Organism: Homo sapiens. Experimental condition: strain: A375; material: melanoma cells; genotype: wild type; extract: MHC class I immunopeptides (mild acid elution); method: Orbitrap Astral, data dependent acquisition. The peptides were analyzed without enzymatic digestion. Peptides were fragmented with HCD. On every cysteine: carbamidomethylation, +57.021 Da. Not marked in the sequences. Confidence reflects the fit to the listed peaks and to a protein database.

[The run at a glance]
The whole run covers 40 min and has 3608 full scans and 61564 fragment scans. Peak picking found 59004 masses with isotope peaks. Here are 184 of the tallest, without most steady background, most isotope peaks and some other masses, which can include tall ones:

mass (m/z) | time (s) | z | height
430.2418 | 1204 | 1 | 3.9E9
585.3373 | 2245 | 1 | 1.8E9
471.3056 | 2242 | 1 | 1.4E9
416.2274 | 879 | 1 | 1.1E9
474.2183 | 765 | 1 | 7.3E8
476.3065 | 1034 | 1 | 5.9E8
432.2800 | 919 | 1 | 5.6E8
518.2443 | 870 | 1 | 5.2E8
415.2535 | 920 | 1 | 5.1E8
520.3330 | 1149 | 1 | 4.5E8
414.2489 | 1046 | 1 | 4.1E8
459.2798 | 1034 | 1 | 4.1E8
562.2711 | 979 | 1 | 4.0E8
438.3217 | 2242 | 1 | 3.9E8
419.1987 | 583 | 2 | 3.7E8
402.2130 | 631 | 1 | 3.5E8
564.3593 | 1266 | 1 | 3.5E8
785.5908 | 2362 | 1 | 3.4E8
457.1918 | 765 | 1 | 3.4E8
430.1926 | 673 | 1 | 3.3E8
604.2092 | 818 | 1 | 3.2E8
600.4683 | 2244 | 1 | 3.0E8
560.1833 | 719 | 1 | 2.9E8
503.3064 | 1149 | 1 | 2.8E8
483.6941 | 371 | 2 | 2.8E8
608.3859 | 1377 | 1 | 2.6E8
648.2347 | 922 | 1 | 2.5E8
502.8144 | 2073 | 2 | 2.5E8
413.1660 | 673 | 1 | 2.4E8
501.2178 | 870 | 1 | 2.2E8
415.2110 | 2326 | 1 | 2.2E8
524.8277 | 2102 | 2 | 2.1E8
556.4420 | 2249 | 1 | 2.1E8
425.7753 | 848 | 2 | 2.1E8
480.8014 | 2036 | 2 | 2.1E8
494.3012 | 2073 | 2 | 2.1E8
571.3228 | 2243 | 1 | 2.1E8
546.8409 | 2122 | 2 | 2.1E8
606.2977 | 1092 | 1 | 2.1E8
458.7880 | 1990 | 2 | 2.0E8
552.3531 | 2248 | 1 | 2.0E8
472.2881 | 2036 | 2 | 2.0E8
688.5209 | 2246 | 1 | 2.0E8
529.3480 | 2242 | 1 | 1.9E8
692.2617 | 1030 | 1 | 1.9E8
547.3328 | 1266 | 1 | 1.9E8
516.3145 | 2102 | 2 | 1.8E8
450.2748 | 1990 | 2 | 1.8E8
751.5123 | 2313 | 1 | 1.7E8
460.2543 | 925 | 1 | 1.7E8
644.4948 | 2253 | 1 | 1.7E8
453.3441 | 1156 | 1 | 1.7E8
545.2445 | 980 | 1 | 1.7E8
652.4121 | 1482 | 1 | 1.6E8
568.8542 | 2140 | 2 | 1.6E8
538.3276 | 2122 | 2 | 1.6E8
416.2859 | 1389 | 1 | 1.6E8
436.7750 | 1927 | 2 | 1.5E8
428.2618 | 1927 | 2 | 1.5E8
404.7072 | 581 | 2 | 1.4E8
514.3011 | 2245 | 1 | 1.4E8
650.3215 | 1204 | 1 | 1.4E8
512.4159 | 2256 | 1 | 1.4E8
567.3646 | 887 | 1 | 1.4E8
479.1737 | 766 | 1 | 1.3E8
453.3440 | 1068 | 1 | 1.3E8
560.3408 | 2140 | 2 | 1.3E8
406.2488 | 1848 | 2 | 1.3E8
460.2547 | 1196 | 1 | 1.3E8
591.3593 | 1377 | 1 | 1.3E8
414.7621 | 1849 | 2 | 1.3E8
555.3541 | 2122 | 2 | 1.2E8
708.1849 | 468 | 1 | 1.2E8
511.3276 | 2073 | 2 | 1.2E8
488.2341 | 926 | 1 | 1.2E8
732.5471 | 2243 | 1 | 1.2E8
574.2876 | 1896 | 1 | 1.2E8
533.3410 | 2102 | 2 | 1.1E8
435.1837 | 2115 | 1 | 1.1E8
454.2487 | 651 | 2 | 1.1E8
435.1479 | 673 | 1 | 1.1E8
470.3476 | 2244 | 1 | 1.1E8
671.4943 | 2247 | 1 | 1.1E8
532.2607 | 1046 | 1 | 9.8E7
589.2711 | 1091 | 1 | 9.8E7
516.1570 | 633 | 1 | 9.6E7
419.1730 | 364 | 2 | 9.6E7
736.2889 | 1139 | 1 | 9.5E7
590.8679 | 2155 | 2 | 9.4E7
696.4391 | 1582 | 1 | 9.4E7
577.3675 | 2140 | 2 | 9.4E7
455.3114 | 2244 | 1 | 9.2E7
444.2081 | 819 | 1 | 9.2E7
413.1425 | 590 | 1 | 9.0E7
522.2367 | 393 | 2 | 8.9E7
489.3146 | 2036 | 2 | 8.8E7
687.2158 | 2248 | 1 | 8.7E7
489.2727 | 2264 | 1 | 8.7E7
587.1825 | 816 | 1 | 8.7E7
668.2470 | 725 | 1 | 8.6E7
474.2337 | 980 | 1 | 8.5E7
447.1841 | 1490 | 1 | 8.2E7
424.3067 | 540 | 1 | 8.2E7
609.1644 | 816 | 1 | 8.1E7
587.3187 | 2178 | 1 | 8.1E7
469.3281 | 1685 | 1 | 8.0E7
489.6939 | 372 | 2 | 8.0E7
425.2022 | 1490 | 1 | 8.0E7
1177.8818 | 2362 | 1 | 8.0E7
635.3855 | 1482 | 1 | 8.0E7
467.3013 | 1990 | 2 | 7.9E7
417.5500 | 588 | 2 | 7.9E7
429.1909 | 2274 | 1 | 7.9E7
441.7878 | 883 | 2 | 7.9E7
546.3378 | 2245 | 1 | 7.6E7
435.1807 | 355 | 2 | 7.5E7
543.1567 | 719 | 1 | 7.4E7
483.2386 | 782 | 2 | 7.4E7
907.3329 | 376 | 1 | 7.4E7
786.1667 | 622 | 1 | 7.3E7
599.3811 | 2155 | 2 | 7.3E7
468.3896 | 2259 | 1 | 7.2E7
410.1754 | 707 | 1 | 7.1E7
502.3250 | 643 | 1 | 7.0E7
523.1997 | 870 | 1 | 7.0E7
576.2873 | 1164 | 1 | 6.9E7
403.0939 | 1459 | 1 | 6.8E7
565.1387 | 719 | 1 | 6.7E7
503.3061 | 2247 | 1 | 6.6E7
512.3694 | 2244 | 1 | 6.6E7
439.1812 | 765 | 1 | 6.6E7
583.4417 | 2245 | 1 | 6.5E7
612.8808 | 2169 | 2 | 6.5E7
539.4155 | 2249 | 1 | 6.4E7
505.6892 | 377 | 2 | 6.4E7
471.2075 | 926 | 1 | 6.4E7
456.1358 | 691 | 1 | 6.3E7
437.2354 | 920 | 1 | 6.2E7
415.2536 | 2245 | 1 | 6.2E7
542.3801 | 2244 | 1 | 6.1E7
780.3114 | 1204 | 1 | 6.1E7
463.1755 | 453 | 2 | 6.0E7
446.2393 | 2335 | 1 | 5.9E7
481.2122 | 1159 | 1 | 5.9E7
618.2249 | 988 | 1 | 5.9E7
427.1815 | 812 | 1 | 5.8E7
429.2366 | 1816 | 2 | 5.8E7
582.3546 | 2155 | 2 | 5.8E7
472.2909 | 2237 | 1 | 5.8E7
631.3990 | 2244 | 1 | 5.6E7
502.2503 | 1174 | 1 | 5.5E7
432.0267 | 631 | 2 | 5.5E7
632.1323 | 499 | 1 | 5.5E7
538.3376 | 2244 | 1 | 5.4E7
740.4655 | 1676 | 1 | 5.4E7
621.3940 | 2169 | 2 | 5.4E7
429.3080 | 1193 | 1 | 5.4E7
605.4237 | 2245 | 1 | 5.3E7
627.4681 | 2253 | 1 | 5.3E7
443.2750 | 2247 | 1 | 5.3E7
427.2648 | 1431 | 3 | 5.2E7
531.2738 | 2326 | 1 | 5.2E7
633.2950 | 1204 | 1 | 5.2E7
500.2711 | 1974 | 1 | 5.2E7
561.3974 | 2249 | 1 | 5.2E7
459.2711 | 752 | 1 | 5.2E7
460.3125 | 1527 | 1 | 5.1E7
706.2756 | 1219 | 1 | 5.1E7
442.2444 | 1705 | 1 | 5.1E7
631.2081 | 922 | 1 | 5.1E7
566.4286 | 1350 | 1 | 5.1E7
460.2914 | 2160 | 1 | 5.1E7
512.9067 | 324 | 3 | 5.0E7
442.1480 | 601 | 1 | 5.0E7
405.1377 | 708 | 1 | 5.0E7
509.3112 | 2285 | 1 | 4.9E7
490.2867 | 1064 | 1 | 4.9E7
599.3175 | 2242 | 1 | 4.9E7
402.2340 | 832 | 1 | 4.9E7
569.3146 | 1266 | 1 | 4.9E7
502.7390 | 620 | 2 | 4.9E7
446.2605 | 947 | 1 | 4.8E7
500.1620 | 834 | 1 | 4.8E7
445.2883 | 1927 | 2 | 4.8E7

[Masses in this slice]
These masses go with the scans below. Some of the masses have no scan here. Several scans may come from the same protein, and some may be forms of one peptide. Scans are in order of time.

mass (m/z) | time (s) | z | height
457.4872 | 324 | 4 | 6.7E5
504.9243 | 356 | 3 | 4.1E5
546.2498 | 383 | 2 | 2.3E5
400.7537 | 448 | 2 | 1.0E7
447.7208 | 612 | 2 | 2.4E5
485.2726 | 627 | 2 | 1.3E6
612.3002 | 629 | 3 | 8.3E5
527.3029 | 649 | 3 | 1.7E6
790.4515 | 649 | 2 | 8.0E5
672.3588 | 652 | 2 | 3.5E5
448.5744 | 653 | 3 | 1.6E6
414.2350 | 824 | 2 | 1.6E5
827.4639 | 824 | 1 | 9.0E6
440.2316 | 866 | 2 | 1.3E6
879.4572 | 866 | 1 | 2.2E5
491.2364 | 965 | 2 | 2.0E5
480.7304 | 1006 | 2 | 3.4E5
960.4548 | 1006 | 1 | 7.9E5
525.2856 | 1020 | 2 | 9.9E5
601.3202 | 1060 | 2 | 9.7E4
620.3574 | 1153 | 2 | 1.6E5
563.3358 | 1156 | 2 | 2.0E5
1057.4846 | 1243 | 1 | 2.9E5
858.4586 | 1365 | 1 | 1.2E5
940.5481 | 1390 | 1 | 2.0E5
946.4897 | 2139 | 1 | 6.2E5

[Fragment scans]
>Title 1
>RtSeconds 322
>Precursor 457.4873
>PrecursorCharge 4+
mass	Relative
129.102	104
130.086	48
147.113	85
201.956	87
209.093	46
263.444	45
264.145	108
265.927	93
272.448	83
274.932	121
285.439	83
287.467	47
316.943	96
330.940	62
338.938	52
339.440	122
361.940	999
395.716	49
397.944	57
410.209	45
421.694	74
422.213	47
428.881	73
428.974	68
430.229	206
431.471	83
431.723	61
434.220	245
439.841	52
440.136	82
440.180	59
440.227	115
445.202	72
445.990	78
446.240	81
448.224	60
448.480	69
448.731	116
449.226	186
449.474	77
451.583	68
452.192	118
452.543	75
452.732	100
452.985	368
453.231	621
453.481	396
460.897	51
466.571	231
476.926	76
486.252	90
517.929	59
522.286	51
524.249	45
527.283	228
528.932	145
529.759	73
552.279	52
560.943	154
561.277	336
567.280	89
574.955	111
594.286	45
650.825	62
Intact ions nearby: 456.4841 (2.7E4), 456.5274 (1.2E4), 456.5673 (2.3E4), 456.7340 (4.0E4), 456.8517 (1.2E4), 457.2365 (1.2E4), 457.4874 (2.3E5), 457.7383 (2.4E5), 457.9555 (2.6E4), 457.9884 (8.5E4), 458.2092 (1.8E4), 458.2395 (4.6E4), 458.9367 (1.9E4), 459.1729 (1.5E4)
Peptide: NKEREKEKEEPPGEK
Conf.: 80%
Close rivals: nothing close
Labelled peaks:
- 129.10: y1-H2O
- 130.09: y1-NH3
- 147.11: y1
- 264.15: y5++
- 428.97: y14++++
- 430.23: y4
- 434.22: b10+++
- 448.22: y8-H2O++
- 448.73: b7-H2O++
- 449.23: b7-NH3++
- 452.99: prec-H2O++++
- 453.23: prec-NH3++++
- 453.48: prec-NH3++++ isotope
- 466.57: b11+++
- 517.93: b13+++
- 527.28: y5
- 528.93: y13+++
- 560.94: b14+++
- 650.83: b10++

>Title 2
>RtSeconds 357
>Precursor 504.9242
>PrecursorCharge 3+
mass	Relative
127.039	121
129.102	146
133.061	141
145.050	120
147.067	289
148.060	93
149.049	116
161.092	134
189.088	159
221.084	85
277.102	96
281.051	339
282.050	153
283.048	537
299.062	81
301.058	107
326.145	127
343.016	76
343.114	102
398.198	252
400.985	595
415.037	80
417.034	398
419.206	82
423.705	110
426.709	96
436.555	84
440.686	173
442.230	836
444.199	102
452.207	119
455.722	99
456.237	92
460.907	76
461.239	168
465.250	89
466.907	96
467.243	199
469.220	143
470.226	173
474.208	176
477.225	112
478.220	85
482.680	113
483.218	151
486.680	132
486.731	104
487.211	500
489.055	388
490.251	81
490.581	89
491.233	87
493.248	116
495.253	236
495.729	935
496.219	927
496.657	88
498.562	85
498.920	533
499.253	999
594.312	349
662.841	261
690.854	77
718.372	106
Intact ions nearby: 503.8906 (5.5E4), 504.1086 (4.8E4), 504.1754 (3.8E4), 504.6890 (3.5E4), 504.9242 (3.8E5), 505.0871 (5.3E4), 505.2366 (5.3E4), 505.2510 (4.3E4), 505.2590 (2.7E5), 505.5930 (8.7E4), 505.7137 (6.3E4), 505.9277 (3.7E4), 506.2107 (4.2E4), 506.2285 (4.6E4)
Peptide: STHGKFHGTVKAEN
Conf.: 95%
Close rivals: nothing close
Labelled peaks:
- 133.06: y1
- 161.09: a2
- 189.09: b2
- 326.15: b3
- 398.20: b7++
- 426.71: b8++
- 442.23: y12+++
- 461.24: y4
- 493.25: b5-H2O
- 498.92: prec-H2O+++
- 499.25: prec-NH3+++
- 594.31: y11++
- 662.84: y12++
- 690.85: b13++
- 718.37: y7

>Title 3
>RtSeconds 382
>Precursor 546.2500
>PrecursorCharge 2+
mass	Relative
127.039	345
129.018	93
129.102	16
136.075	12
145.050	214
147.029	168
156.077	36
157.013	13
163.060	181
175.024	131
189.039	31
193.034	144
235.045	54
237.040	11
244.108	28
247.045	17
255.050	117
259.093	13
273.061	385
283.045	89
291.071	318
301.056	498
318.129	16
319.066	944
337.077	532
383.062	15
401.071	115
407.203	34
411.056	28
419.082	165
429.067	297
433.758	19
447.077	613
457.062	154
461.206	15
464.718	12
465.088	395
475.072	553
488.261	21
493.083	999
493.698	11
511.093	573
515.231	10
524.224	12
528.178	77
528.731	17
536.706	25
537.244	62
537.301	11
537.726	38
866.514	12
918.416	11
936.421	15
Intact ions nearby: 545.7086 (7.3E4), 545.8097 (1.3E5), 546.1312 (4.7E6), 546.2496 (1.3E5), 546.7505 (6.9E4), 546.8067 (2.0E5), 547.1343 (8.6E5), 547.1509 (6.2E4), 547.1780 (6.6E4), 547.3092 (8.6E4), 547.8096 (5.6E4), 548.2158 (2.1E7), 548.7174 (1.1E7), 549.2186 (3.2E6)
Peptide: YDSTHGKFH
Conf.: 90%
Close rivals: nothing close
Labelled peaks:
- 136.08: Imm-Y
- 156.08: y1
- 407.20: y7++
- 464.72: y8++
- 488.26: y4
- 537.24: prec-H2O++
- 918.42: b8-H2O
- 936.42: b8

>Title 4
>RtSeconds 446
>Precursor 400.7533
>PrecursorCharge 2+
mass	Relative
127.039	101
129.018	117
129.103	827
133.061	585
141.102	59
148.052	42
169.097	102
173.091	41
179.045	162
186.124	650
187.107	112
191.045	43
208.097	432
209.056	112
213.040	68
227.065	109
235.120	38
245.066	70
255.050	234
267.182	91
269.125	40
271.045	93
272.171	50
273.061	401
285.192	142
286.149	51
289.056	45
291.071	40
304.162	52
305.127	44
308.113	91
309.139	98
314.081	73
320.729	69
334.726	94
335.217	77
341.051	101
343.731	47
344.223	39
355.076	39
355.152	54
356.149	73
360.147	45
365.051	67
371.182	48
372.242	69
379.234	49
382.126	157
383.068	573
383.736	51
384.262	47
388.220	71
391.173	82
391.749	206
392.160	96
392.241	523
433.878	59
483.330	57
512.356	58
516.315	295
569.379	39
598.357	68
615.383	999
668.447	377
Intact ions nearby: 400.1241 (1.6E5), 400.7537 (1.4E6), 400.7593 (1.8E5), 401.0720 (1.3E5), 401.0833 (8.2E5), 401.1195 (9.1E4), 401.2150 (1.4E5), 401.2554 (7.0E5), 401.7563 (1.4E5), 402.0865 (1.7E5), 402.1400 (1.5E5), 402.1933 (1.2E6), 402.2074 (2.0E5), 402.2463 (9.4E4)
Peptide: GKVKVGVN
Conf.: 99%
Close rivals: nothing close
Labelled peaks:
- 133.06: y1
- 169.10: b2-NH3
- 186.12: b2
- 267.18: b3-H2O
- 285.19: b3
- 334.73: b7++
- 372.24: y7++
- 384.26: internal VKVG
- 388.22: y4
- 391.75: prec-H2O++
- 392.24: prec-NH3++
- 512.36: b5
- 516.32: y5
- 569.38: b6
- 598.36: y6-NH3
- 615.38: y6
- 668.45: b7

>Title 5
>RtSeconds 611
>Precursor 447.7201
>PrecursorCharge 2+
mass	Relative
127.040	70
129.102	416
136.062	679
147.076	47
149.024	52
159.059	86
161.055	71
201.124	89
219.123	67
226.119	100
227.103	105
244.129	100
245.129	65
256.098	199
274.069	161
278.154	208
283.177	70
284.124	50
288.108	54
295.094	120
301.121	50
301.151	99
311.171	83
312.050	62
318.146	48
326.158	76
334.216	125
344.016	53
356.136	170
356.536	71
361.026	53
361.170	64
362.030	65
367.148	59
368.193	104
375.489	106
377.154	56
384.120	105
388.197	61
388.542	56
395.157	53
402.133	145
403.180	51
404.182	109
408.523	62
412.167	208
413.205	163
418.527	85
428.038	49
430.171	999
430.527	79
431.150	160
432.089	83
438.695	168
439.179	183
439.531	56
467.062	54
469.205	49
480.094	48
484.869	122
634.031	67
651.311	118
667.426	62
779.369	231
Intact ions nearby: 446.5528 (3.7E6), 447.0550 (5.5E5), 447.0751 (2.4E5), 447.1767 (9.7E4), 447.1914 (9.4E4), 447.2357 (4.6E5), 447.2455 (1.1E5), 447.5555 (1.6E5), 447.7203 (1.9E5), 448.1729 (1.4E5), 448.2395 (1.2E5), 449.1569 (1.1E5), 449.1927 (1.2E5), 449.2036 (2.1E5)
Peptide: PGGVGPGEQP
Conf.: 90%
Close rivals: nothing close
Labelled peaks:
- 226.12: y2-H2O
- 227.10: y2-NH3
- 244.13: y2
- 283.18: a4
- 311.17: b4
- 368.19: b5
- 651.31: b8
- 779.37: b9

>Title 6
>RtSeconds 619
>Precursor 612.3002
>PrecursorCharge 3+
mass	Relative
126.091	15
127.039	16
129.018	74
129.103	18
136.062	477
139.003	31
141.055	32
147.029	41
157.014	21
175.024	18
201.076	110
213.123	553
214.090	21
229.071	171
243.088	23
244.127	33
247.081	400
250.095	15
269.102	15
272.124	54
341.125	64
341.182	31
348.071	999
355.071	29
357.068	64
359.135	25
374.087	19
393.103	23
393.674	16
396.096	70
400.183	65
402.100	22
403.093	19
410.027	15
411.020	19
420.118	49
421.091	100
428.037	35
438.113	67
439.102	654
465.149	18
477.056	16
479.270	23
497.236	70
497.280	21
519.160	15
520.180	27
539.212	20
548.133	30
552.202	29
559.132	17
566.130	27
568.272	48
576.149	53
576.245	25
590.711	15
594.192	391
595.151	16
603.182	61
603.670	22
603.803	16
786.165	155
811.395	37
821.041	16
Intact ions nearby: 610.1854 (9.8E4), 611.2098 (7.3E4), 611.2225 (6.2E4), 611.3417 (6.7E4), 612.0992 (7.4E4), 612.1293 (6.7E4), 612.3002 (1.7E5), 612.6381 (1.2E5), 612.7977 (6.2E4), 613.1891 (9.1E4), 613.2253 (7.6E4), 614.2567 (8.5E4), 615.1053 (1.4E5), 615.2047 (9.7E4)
Peptide: no reliable match

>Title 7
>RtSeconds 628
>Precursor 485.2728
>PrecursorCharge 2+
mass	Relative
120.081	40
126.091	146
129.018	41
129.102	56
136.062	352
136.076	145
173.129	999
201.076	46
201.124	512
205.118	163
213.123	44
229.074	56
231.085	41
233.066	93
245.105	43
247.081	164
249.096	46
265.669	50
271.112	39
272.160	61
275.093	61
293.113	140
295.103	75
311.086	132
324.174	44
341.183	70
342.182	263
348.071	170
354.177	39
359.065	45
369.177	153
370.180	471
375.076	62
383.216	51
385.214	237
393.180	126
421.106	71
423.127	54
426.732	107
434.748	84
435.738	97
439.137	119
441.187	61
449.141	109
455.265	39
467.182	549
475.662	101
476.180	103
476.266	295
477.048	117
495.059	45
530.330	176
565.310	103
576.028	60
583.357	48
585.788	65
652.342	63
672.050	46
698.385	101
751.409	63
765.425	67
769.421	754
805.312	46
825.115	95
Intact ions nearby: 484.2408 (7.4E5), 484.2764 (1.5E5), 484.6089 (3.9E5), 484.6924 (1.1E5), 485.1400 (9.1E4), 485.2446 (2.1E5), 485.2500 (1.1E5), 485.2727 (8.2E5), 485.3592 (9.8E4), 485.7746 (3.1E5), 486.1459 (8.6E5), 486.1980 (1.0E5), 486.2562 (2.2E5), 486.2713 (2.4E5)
Peptide: TVADKIHSV
Conf.: 99%
Close rivals: nothing close
Labelled peaks:
- 173.13: a2
- 201.12: b2
- 205.12: y2
- 272.16: b3
- 341.18: y6-NH3++
- 369.18: b4-H2O
- 383.22: b7++
- 385.21: y7++
- 426.73: b8++
- 434.75: y8++
- 455.27: y4
- 476.27: prec-H2O++
- 583.36: y5
- 698.39: y6
- 751.41: y7-H2O
- 765.43: b7
- 769.42: y7

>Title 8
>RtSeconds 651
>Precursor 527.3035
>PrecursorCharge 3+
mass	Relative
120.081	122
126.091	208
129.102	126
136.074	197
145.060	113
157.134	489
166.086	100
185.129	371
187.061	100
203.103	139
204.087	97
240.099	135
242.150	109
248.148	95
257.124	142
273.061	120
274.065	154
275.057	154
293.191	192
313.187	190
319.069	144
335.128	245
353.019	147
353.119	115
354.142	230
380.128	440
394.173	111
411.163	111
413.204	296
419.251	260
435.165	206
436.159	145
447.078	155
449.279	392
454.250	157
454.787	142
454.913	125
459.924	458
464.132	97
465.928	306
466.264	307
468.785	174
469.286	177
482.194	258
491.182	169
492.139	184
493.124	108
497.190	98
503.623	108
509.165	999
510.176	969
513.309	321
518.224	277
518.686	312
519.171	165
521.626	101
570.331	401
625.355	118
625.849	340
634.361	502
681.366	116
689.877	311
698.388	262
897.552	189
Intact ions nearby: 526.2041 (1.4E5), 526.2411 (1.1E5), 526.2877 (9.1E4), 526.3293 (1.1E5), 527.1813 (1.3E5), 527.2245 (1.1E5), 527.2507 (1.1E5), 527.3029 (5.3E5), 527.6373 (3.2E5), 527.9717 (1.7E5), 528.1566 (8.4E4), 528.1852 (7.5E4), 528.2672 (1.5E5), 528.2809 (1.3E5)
Peptide: ALQQNGAPGIAKVKAN
Conf.: 90%
Close rivals: nothing close
Labelled peaks:
- 157.13: a2
- 185.13: b2
- 242.15: internal GIA
- 313.19: b3
- 449.28: y9++
- 465.93: y14+++
- 466.26: y14+++ isotope
- 503.62: y15+++
- 513.31: y11++
- 521.63: prec-NH3+++
- 570.33: y12++
- 625.85: y13-NH3++
- 634.36: y13++
- 689.88: y14-NH3++
- 698.39: y14++
- 897.55: y9

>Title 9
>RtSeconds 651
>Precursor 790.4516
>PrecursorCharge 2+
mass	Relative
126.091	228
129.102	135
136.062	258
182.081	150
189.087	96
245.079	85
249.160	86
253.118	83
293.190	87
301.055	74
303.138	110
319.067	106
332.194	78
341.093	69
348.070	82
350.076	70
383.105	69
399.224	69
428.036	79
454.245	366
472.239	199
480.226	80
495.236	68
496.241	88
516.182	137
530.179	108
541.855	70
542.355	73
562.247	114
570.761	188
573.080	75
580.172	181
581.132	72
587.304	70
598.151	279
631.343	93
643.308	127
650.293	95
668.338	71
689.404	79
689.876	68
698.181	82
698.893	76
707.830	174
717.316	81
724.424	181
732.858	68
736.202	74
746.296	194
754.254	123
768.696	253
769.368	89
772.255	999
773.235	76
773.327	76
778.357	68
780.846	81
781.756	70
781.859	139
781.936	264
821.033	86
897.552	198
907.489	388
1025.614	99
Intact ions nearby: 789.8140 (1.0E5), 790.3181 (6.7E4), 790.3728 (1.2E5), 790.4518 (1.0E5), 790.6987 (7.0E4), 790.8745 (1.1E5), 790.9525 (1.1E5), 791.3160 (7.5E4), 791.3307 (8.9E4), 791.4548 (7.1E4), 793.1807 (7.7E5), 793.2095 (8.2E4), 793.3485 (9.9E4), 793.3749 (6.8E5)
Peptide: ALQQNGAPGIAKVKAN
Conf.: 90%
Close rivals: nothing close
Labelled peaks:
- 332.19: y3
- 689.88: y14-NH3++
- 724.42: b15++
- 781.94: prec-NH3++
- 897.55: y9
- 1025.61: y11

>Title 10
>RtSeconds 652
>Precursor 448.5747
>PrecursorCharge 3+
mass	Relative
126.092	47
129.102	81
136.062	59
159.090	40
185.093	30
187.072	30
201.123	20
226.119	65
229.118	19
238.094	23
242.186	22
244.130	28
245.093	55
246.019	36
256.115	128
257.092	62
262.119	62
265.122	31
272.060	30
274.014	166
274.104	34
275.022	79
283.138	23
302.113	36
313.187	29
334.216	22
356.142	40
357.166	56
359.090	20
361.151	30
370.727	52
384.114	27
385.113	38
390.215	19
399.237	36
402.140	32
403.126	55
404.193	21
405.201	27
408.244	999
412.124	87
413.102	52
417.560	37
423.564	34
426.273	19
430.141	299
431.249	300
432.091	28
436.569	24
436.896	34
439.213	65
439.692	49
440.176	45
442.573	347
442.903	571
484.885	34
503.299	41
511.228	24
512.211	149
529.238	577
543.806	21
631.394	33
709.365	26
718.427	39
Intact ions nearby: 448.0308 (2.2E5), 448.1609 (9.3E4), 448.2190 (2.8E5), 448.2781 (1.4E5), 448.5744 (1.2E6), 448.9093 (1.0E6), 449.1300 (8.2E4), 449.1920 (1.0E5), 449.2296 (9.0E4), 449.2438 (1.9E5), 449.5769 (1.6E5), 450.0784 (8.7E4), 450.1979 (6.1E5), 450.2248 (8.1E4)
Peptide: QERDPSKIKWG
Conf.: 99%
Close rivals: nothing close
Labelled peaks:
- 159.09: Imm-W
- 185.09: internal PS
- 242.19: internal KI
- 256.12: b4-H2O++
- 262.12: y2
- 265.12: b4++
- 313.19: internal PSK
- 357.17: b6++
- 390.22: y3
- 399.24: y7-H2O++
- 408.24: y7++
- 426.27: internal PSKI
- 442.57: prec-H2O+++
- 442.90: prec-NH3+++
- 503.30: y4
- 511.23: b4-H2O
- 512.21: b4-NH3
- 529.24: b4
- 543.81: y9++
- 631.39: y5
- 718.43: y6

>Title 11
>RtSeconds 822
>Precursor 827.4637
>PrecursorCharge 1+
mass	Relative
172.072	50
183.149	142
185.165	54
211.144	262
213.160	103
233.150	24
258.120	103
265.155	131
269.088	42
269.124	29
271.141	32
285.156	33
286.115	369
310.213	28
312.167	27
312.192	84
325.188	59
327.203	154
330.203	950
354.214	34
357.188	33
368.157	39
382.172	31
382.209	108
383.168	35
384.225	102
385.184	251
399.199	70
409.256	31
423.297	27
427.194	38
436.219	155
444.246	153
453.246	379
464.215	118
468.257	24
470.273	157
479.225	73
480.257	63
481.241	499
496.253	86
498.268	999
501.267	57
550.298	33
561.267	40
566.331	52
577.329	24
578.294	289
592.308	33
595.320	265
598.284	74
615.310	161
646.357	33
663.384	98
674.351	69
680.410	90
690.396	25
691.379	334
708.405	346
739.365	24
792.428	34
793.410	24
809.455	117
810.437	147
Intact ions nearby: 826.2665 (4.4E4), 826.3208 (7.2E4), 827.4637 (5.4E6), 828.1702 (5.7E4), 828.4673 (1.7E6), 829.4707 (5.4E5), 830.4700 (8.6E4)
Peptide: VINGNPIT
Conf.: 99%
Close rivals: nothing close
Labelled peaks:
- 172.07: internal NG
- 183.15: internal PI-CO
- 185.17: a2
- 211.14: internal PI
- 213.16: b2
- 233.15: y2
- 269.12: internal GNP
- 285.16: internal ING
- 286.12: internal NGN
- 312.19: y3-H2O
- 325.19: internal NPI
- 327.20: b3
- 330.20: y3
- 382.21: internal GNPI
- 383.17: internal NGNP
- 384.23: b4
- 399.20: internal INGN
- 444.25: y4
- 470.27: a5
- 480.26: b5-H2O
- 481.24: b5-NH3
- 498.27: b5
- 501.27: y5
- 578.29: b6-NH3
- 595.32: b6
- 598.28: y6-NH3
- 615.31: y6
- 680.41: a7
- 690.40: b7-H2O
- 691.38: b7-NH3
- 708.41: b7
- 809.46: prec-H2O
- 810.44: prec-NH3

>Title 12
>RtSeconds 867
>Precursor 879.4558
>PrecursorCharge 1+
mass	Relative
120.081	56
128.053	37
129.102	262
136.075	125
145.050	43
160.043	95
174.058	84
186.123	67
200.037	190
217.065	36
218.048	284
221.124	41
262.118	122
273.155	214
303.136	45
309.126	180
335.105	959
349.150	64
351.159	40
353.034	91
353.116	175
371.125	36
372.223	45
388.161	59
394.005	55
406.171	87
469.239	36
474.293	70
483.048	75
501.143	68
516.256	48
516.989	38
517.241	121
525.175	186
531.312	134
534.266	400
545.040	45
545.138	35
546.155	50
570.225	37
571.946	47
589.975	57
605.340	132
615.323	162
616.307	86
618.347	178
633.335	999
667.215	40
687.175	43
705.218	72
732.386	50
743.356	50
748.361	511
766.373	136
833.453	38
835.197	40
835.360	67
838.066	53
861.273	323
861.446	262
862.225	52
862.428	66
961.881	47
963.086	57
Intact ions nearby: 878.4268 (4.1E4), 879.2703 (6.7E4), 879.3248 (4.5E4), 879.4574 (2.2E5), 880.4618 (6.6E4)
Peptide: FNSGKVDI
Conf.: 99%
Close rivals: nothing close
Labelled peaks:
- 120.08: Imm-F
- 186.12: internal GK
- 262.12: b2
- 273.16: internal SGK
- 349.15: b3
- 372.22: internal SGKV
- 388.16: b4-H2O
- 406.17: b4
- 474.29: y4
- 516.26: b5-H2O
- 517.24: b5-NH3
- 531.31: y5
- 534.27: b5
- 605.34: a6
- 615.32: b6-H2O
- 616.31: b6-NH3
- 618.35: y6
- 633.34: b6
- 732.39: y7
- 748.36: b7
- 861.45: prec-H2O
- 862.43: prec-NH3

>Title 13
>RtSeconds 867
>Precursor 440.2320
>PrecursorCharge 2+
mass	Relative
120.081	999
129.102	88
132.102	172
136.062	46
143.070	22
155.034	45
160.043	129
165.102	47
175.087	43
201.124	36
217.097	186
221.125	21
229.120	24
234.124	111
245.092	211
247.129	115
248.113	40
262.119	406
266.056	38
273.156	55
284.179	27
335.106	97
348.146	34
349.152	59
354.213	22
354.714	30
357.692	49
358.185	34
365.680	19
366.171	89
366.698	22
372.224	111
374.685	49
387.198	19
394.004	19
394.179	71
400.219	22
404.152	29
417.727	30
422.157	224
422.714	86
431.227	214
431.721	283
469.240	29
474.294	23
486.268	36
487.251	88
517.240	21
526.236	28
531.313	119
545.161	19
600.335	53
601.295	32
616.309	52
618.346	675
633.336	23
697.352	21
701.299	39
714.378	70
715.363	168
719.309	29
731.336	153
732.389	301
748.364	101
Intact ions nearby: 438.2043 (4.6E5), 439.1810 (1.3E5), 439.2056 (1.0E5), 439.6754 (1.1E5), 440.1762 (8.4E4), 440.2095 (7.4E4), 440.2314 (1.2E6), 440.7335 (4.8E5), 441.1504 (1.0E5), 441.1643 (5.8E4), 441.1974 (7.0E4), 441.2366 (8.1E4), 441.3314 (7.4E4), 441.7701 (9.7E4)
Same neutral mass as scan 12, in a different charge state and at about the same time. Recurring here: scan 12's b2, b3, b6, b7, y4, y5, y6 and y7.
Peptide: FNSGKVDI
Conf.: 99%
Close rivals: nothing close
Labelled peaks:
- 120.08: Imm-F
- 132.10: y1
- 229.12: y2-H2O
- 234.12: a2
- 245.09: b2-NH3
- 247.13: y2
- 262.12: b2
- 273.16: internal SGK
- 349.15: b3
- 357.69: y7-H2O++
- 358.19: y7-NH3++
- 365.68: b7-H2O++
- 366.17: b7-NH3++
- 366.70: y7++
- 372.22: internal SGKV
- 374.69: b7++
- 387.20: internal NSGK
- 400.22: internal GKVD
- 431.23: prec-H2O++
- 431.72: prec-NH3++
- 474.29: y4
- 517.24: b5-NH3
- 531.31: y5
- 600.34: y6-H2O
- 616.31: b6-NH3
- 618.35: y6
- 633.34: b6
- 714.38: y7-H2O
- 715.36: y7-NH3
- 731.34: b7-NH3
- 732.39: y7
- 748.36: b7

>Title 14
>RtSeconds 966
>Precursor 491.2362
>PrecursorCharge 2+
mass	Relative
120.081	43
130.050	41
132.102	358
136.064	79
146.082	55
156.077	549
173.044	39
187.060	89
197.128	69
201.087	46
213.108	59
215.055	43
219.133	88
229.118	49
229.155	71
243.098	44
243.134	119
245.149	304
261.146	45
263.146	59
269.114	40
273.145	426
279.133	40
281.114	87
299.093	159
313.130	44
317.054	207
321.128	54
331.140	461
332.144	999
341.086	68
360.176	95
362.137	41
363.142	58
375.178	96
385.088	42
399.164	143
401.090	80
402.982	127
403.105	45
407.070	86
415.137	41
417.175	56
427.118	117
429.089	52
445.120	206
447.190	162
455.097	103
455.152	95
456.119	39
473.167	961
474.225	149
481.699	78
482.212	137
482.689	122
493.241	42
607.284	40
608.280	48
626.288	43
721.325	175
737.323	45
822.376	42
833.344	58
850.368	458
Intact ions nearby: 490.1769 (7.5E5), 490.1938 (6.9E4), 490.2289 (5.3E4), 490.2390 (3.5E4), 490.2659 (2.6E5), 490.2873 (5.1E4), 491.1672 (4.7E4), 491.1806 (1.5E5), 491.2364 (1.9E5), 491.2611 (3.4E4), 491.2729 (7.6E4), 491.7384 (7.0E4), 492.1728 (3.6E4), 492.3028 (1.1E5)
Peptide: [Acetyl]-AEIHNGGEL
Conf.: 99%
Close rivals: nothing close
Labelled peaks:
- 132.10: y1
- 243.10: b2
- 243.13: y2-H2O
- 261.15: y2
- 417.18: b8-NH3++
- 493.24: b4
- 607.28: b5
- 608.28: y6-H2O
- 626.29: y6
- 721.33: b7
- 822.38: a8
- 833.34: b8-NH3
- 850.37: b8

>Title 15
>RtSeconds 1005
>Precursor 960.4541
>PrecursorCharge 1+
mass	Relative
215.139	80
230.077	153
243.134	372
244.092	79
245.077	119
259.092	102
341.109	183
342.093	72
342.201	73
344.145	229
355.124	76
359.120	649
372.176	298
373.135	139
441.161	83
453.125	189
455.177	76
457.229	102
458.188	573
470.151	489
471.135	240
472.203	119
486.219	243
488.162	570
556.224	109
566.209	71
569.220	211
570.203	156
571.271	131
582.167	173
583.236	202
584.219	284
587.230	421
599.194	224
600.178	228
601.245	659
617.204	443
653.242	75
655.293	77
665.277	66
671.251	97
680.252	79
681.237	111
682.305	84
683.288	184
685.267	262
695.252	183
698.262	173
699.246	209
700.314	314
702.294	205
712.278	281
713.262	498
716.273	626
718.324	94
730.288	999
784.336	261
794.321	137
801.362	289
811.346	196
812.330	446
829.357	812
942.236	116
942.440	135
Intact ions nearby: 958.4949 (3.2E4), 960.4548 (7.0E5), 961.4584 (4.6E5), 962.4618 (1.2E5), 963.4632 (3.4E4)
Peptide: IEENDEVL
Conf.: 98%
Close rivals: nothing close
Labelled peaks:
- 215.14: a2
- 243.13: b2
- 341.11: internal END-H2O
- 342.20: y3-H2O
- 344.15: internal DEV
- 355.12: internal EEN-H2O
- 359.12: internal END
- 372.18: b3
- 373.14: internal EEN
- 457.23: y4-H2O
- 458.19: internal NDEV
- 486.22: b4
- 488.16: internal EEND
- 571.27: y5-H2O
- 583.24: b5-H2O
- 584.22: b5-NH3
- 601.25: b5
- 700.31: y6-H2O
- 702.29: a6
- 712.28: b6-H2O
- 713.26: b6-NH3
- 718.32: y6
- 730.29: b6
- 801.36: a7
- 811.35: b7-H2O
- 812.33: b7-NH3
- 829.36: b7
- 942.44: prec-H2O

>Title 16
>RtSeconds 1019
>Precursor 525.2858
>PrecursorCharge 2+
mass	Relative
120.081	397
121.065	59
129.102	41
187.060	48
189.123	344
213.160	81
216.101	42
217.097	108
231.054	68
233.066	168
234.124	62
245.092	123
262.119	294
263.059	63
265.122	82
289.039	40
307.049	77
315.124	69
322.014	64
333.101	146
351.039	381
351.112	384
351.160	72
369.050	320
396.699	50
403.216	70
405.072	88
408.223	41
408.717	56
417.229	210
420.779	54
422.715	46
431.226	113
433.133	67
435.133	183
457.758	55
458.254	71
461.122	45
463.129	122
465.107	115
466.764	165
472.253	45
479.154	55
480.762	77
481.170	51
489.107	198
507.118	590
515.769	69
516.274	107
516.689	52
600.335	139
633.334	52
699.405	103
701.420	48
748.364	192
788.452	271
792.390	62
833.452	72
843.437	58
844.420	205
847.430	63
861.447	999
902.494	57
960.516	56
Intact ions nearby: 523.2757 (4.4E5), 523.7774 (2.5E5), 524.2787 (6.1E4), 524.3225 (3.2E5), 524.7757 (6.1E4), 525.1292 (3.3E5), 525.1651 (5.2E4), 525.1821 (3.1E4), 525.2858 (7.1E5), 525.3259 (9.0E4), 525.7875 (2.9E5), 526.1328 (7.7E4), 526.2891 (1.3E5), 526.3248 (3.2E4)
Relative to scan 13, this peptide measures about 170.11 Da heavier. The peaks in common include that scan's b2, b6 and b7. Shifted by that mass: scan 13's y5 to 701.42 (y7 here), y6 to 788.45 (y8 here), y7 to 902.49 (y9 here).
Peptide: FNSGKVDIVA
Conf.: 99%
Close rivals: nothing close
Labelled peaks:
- 120.08: Imm-F
- 189.12: y2
- 213.16: internal IV
- 234.12: a2
- 245.09: b2-NH3
- 262.12: b2
- 422.72: b8-NH3++
- 431.23: b8++
- 472.25: b9-NH3++
- 480.76: b9++
- 633.33: b6
- 701.42: y7
- 748.36: b7
- 788.45: y8
- 833.45: a8
- 843.44: b8-H2O
- 844.42: b8-NH3
- 861.45: b8
- 902.49: y9
- 960.52: b9

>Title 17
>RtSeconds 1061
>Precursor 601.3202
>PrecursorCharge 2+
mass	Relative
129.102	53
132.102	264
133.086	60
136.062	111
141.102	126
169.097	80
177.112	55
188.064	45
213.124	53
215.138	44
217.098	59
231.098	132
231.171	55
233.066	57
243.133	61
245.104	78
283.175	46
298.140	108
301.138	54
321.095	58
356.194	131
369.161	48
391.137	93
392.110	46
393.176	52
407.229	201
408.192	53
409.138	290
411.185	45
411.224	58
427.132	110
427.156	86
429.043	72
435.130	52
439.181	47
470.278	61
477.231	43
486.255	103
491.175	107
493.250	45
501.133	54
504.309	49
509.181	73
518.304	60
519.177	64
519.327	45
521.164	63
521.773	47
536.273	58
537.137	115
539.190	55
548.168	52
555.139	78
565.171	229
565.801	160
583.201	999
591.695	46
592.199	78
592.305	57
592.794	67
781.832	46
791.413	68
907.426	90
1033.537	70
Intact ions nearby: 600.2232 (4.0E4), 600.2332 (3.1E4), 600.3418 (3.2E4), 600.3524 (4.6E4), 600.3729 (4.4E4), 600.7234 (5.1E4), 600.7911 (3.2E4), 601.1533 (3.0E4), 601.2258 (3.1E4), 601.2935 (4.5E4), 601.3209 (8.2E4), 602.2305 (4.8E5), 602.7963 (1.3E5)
Peptide: APELESKESVL
Conf.: 99%
Close rivals: nothing close
Labelled peaks:
- 132.10: y1
- 141.10: a2
- 169.10: b2
- 231.17: y2
- 298.14: b3
- 411.22: b4
- 477.23: b9-H2O++
- 565.80: y10++
- 791.41: y7
- 1033.54: y9

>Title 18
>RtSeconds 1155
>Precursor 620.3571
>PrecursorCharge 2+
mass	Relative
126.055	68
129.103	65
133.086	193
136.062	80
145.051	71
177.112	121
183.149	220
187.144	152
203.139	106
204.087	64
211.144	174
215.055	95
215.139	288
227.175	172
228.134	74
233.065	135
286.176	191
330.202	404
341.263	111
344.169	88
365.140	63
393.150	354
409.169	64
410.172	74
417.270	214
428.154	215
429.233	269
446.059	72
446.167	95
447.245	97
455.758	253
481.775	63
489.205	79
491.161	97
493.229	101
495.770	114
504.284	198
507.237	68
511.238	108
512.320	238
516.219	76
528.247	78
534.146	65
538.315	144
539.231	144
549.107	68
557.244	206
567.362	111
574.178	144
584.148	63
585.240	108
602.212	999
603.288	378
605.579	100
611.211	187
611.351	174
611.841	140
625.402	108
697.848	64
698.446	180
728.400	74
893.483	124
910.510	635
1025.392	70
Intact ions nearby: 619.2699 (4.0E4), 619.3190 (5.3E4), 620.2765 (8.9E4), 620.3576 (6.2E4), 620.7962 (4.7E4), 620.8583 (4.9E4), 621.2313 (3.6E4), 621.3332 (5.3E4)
Relative to scan 11, the neutral mass is about 412.24 Da heavier. Recurring here: scan 11's y3. Shifted by that mass: scan 11's b2 to 625.40 (b6 here), b5 to 910.51 (b9 here).
Peptide: NGKLVINGNPIT
Conf.: 80%
Close rivals: nothing close
Labelled peaks:
- 215.14: y2-H2O
- 330.20: y3
- 447.25: b9-NH3++
- 455.76: b9++
- 495.77: b10-NH3++
- 504.28: b10++
- 512.32: b5
- 611.35: prec-H2O++
- 611.84: prec-NH3++
- 625.40: b6
- 728.40: y7
- 893.48: b9-NH3
- 910.51: b9

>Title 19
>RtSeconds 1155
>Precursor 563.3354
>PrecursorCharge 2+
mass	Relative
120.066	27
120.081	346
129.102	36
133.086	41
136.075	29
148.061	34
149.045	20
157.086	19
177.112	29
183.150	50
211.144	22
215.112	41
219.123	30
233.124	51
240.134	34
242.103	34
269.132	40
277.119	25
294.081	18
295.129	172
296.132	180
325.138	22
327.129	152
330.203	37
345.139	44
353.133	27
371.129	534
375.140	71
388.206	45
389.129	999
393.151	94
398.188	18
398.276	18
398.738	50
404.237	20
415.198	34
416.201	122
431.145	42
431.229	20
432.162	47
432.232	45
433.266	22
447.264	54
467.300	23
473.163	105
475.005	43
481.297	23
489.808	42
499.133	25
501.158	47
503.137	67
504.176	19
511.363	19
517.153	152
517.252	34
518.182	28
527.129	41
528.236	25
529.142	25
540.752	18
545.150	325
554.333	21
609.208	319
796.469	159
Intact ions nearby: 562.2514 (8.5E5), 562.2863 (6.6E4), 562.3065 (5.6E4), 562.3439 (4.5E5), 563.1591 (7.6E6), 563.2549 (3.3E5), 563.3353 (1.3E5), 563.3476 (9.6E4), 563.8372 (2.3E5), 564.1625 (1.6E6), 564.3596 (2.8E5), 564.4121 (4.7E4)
Compared with scan 11, the neutral mass is about 298.20 Da heavier. Shared peaks include scan 11's y3. Shifted by that mass: scan 11's b2 to 511.36 (b5 here), b5 to 796.47 (b8 here).
Peptide: GKLVINGNPIT
Conf.: 90%
Close rivals: nothing close
Labelled peaks:
- 120.07: y1
- 330.20: y3
- 398.28: b4
- 398.74: b8++
- 447.26: b9++
- 511.36: b5
- 554.33: prec-H2O++
- 796.47: b8

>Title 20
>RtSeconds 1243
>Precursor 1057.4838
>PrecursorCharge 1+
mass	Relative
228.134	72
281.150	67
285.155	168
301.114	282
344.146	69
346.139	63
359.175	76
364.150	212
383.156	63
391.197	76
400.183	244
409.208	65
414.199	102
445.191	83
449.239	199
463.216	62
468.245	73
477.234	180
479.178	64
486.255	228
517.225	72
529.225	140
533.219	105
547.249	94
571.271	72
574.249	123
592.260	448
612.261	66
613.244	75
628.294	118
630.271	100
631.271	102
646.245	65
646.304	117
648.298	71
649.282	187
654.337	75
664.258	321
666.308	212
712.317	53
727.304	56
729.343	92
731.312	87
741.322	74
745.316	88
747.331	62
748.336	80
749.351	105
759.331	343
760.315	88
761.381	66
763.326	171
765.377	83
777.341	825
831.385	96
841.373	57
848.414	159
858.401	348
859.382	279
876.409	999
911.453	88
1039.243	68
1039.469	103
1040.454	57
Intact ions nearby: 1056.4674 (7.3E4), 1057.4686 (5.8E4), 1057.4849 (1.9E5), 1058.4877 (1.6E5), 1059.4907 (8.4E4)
Peptide: FTDIDGQVY
Conf.: 99%
Close rivals: nothing close
Labelled peaks:
- 228.13: internal QV
- 281.15: y2
- 285.16: internal GQV
- 301.11: internal DGQ
- 344.15: internal DID
- 364.15: b3
- 391.20: y3-H2O
- 400.18: internal DGQV
- 409.21: y3
- 414.20: internal IDGQ
- 445.19: internal TDID
- 449.24: a4
- 477.23: b4
- 574.25: b5-H2O
- 592.26: b5
- 631.27: b6-H2O
- 649.28: b6
- 759.33: b7-H2O
- 760.32: b7-NH3
- 777.34: b7
- 848.41: a8
- 858.40: b8-H2O
- 859.38: b8-NH3
- 876.41: b8
- 1039.47: prec-H2O
- 1040.45: prec-NH3

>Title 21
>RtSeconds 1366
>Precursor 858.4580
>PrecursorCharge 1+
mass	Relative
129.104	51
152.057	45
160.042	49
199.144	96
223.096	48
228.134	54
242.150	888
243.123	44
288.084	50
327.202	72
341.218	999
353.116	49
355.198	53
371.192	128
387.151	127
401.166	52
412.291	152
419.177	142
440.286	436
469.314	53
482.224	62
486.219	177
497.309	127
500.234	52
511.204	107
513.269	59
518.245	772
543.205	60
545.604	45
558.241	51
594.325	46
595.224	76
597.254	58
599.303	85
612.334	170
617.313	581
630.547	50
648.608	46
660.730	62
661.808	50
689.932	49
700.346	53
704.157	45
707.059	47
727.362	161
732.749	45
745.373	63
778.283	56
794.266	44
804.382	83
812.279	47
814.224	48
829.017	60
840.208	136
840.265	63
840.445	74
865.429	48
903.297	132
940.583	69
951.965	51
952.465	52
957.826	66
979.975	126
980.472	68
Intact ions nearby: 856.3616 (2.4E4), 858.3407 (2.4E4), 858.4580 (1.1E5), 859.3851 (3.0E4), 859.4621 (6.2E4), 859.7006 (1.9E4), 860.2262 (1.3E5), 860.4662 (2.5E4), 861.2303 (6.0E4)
Peptide: IQVVGDDL
Conf.: 99%
Close rivals: nothing close
Labelled peaks:
- 199.14: internal VV
- 228.13: internal QV
- 242.15: b2
- 288.08: internal GDD
- 327.20: internal QVV
- 341.22: b3
- 371.19: internal VVGD
- 387.15: internal VGDD
- 401.17: y4-H2O
- 412.29: a4
- 419.18: y4
- 440.29: b4
- 469.31: a5
- 497.31: b5
- 500.23: y5-H2O
- 518.25: y5
- 594.33: b6-H2O
- 599.30: y6-H2O
- 612.33: b6
- 617.31: y6
- 727.36: b7
- 745.37: y7
- 840.45: prec-H2O

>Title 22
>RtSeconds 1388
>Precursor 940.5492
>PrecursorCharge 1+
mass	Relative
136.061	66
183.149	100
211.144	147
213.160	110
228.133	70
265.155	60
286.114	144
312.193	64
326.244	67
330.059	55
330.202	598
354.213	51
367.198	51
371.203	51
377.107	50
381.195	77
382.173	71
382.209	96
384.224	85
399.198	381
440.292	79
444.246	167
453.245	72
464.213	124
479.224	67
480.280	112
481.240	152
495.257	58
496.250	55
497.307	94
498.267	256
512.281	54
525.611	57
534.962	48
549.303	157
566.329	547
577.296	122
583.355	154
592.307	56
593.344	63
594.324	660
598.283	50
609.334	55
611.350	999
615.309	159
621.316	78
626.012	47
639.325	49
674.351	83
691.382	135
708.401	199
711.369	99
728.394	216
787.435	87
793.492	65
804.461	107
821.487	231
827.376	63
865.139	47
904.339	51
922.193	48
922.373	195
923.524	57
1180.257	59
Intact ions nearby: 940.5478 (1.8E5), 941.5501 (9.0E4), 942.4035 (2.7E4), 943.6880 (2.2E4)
Compared with scan 11, this peptide measures about 113.09 Da heavier. The peaks in common include scan 11's y3, y4 and y6. Moved by the same mass: scan 11's b2 to 326.24 (b3 here), b4 to 497.31 (b5 here), b5 to 611.35 (b6 here), b6 to 708.40 (b7 here), b7 to 821.49 (b8 here).
Peptide: LVINGNPIT
Conf.: 99%
Close rivals: nothing close
Labelled peaks:
- 183.15: internal PI-CO
- 211.14: internal PI
- 213.16: b2
- 228.13: internal IN
- 286.11: internal NGN
- 312.19: y3-H2O
- 326.24: b3
- 330.20: y3
- 382.21: internal GNPI
- 384.22: internal VING
- 399.20: internal INGN
- 444.25: y4
- 480.28: b5-NH3
- 497.31: b5
- 583.36: a6
- 593.34: b6-H2O
- 594.32: b6-NH3
- 598.28: y6-NH3
- 611.35: b6
- 615.31: y6
- 691.38: b7-NH3
- 708.40: b7
- 711.37: y7-NH3
- 728.39: y7
- 793.49: a8
- 804.46: b8-NH3
- 821.49: b8
- 923.52: prec-NH3

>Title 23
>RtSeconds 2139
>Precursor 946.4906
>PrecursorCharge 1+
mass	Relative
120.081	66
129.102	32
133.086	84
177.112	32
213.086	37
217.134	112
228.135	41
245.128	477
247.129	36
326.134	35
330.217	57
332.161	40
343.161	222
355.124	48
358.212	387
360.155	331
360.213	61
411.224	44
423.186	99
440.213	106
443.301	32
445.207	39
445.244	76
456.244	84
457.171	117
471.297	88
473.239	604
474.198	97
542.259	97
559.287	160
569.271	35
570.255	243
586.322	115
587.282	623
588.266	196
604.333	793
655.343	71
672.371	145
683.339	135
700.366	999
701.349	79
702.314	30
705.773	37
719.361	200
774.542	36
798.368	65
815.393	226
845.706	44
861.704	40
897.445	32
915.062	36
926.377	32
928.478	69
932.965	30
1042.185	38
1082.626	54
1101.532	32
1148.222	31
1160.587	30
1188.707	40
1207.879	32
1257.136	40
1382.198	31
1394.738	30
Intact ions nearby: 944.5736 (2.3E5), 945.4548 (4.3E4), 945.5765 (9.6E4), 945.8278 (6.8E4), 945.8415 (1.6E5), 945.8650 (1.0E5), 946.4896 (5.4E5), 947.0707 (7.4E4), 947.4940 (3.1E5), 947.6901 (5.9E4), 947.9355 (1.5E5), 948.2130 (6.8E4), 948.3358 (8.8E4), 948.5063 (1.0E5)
Peptide: INDPFIDL
Conf.: 98%
Close rivals: nothing close
Labelled peaks:
- 120.08: Imm-F
- 213.09: internal DP
- 217.13: internal PF-CO
- 228.14: b2
- 245.13: internal PF
- 247.13: y2
- 343.16: b3
- 358.21: internal PFI
- 360.16: internal DPF
- 360.21: y3
- 423.19: b4-NH3
- 440.21: b4
- 473.24: internal DPFI
- 474.20: internal NDPF
- 559.29: a5
- 569.27: b5-H2O
- 570.26: b5-NH3
- 586.32: y5-H2O
- 587.28: b5
- 604.33: y5
- 672.37: a6
- 683.34: b6-NH3
- 700.37: b6
- 701.35: y6-H2O
- 719.36: y6
- 798.37: b7-NH3
- 815.39: b7
- 928.48: prec-H2O

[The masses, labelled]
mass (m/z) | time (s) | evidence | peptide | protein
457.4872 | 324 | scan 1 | NKEREKEKEEPPGEK (uncertain) | AFG3L2, if the peptide is right
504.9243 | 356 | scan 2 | STHGKFHGTVKAEN | GAPDH
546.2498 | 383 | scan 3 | YDSTHGKFH | GAPDH
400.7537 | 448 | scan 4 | GKVKVGVN | GAPDH
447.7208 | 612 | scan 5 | PGGVGPGEQP | AFG3L2
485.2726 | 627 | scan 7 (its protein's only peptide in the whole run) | TVADKIHSV | DUSP14 (rests on one peptide)
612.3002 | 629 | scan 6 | unknown | -
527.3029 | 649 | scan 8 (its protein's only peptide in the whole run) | ALQQNGAPGIAKVKAN | ELOVL1 (rests on one peptide)
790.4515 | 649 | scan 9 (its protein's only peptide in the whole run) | ALQQNGAPGIAKVKAN | ELOVL1 (rests on one peptide)
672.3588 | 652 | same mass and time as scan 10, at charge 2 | QERDPSKIKWG | GAPDH
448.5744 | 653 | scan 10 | QERDPSKIKWG | GAPDH
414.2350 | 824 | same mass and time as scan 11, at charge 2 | VINGNPIT | GAPDH
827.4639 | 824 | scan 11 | VINGNPIT | GAPDH
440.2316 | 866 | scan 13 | FNSGKVDI | GAPDH
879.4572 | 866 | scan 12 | FNSGKVDI | GAPDH
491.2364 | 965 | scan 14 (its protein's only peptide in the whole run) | [Acetyl]-AEIHNGGEL | ZNF121 (rests on one peptide)
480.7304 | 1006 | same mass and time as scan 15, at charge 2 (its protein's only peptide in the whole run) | IEENDEVL | RPS23 (rests on one peptide)
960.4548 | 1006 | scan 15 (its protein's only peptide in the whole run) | IEENDEVL | RPS23 (rests on one peptide)
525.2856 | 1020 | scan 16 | FNSGKVDIVA | GAPDH
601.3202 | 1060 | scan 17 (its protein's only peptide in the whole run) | APELESKESVL | SLC1A4 (rests on one peptide)
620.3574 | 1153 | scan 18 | NGKLVINGNPIT (uncertain) | GAPDH, if the peptide is right
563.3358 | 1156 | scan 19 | GKLVINGNPIT | GAPDH
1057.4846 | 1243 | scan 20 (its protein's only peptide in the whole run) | FTDIDGQVY | WDR11 (rests on one peptide)
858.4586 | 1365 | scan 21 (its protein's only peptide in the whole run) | IQVVGDDL | ENO1 (rests on one peptide)
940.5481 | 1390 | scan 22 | LVINGNPIT | GAPDH
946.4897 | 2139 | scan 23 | INDPFIDL | GAPDH

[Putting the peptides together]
- Scans 2, 3, 4, 10, 11, 12, 13, 16, 19, 22 and 23: 10 peptides of Glyceraldehyde-3-phosphate dehydrogenase (GAPDH, P04406). These scans cover residues 2-9, 23-40, 49-75 and 78-88 of its 335 residues. Scan 18 may belong here too.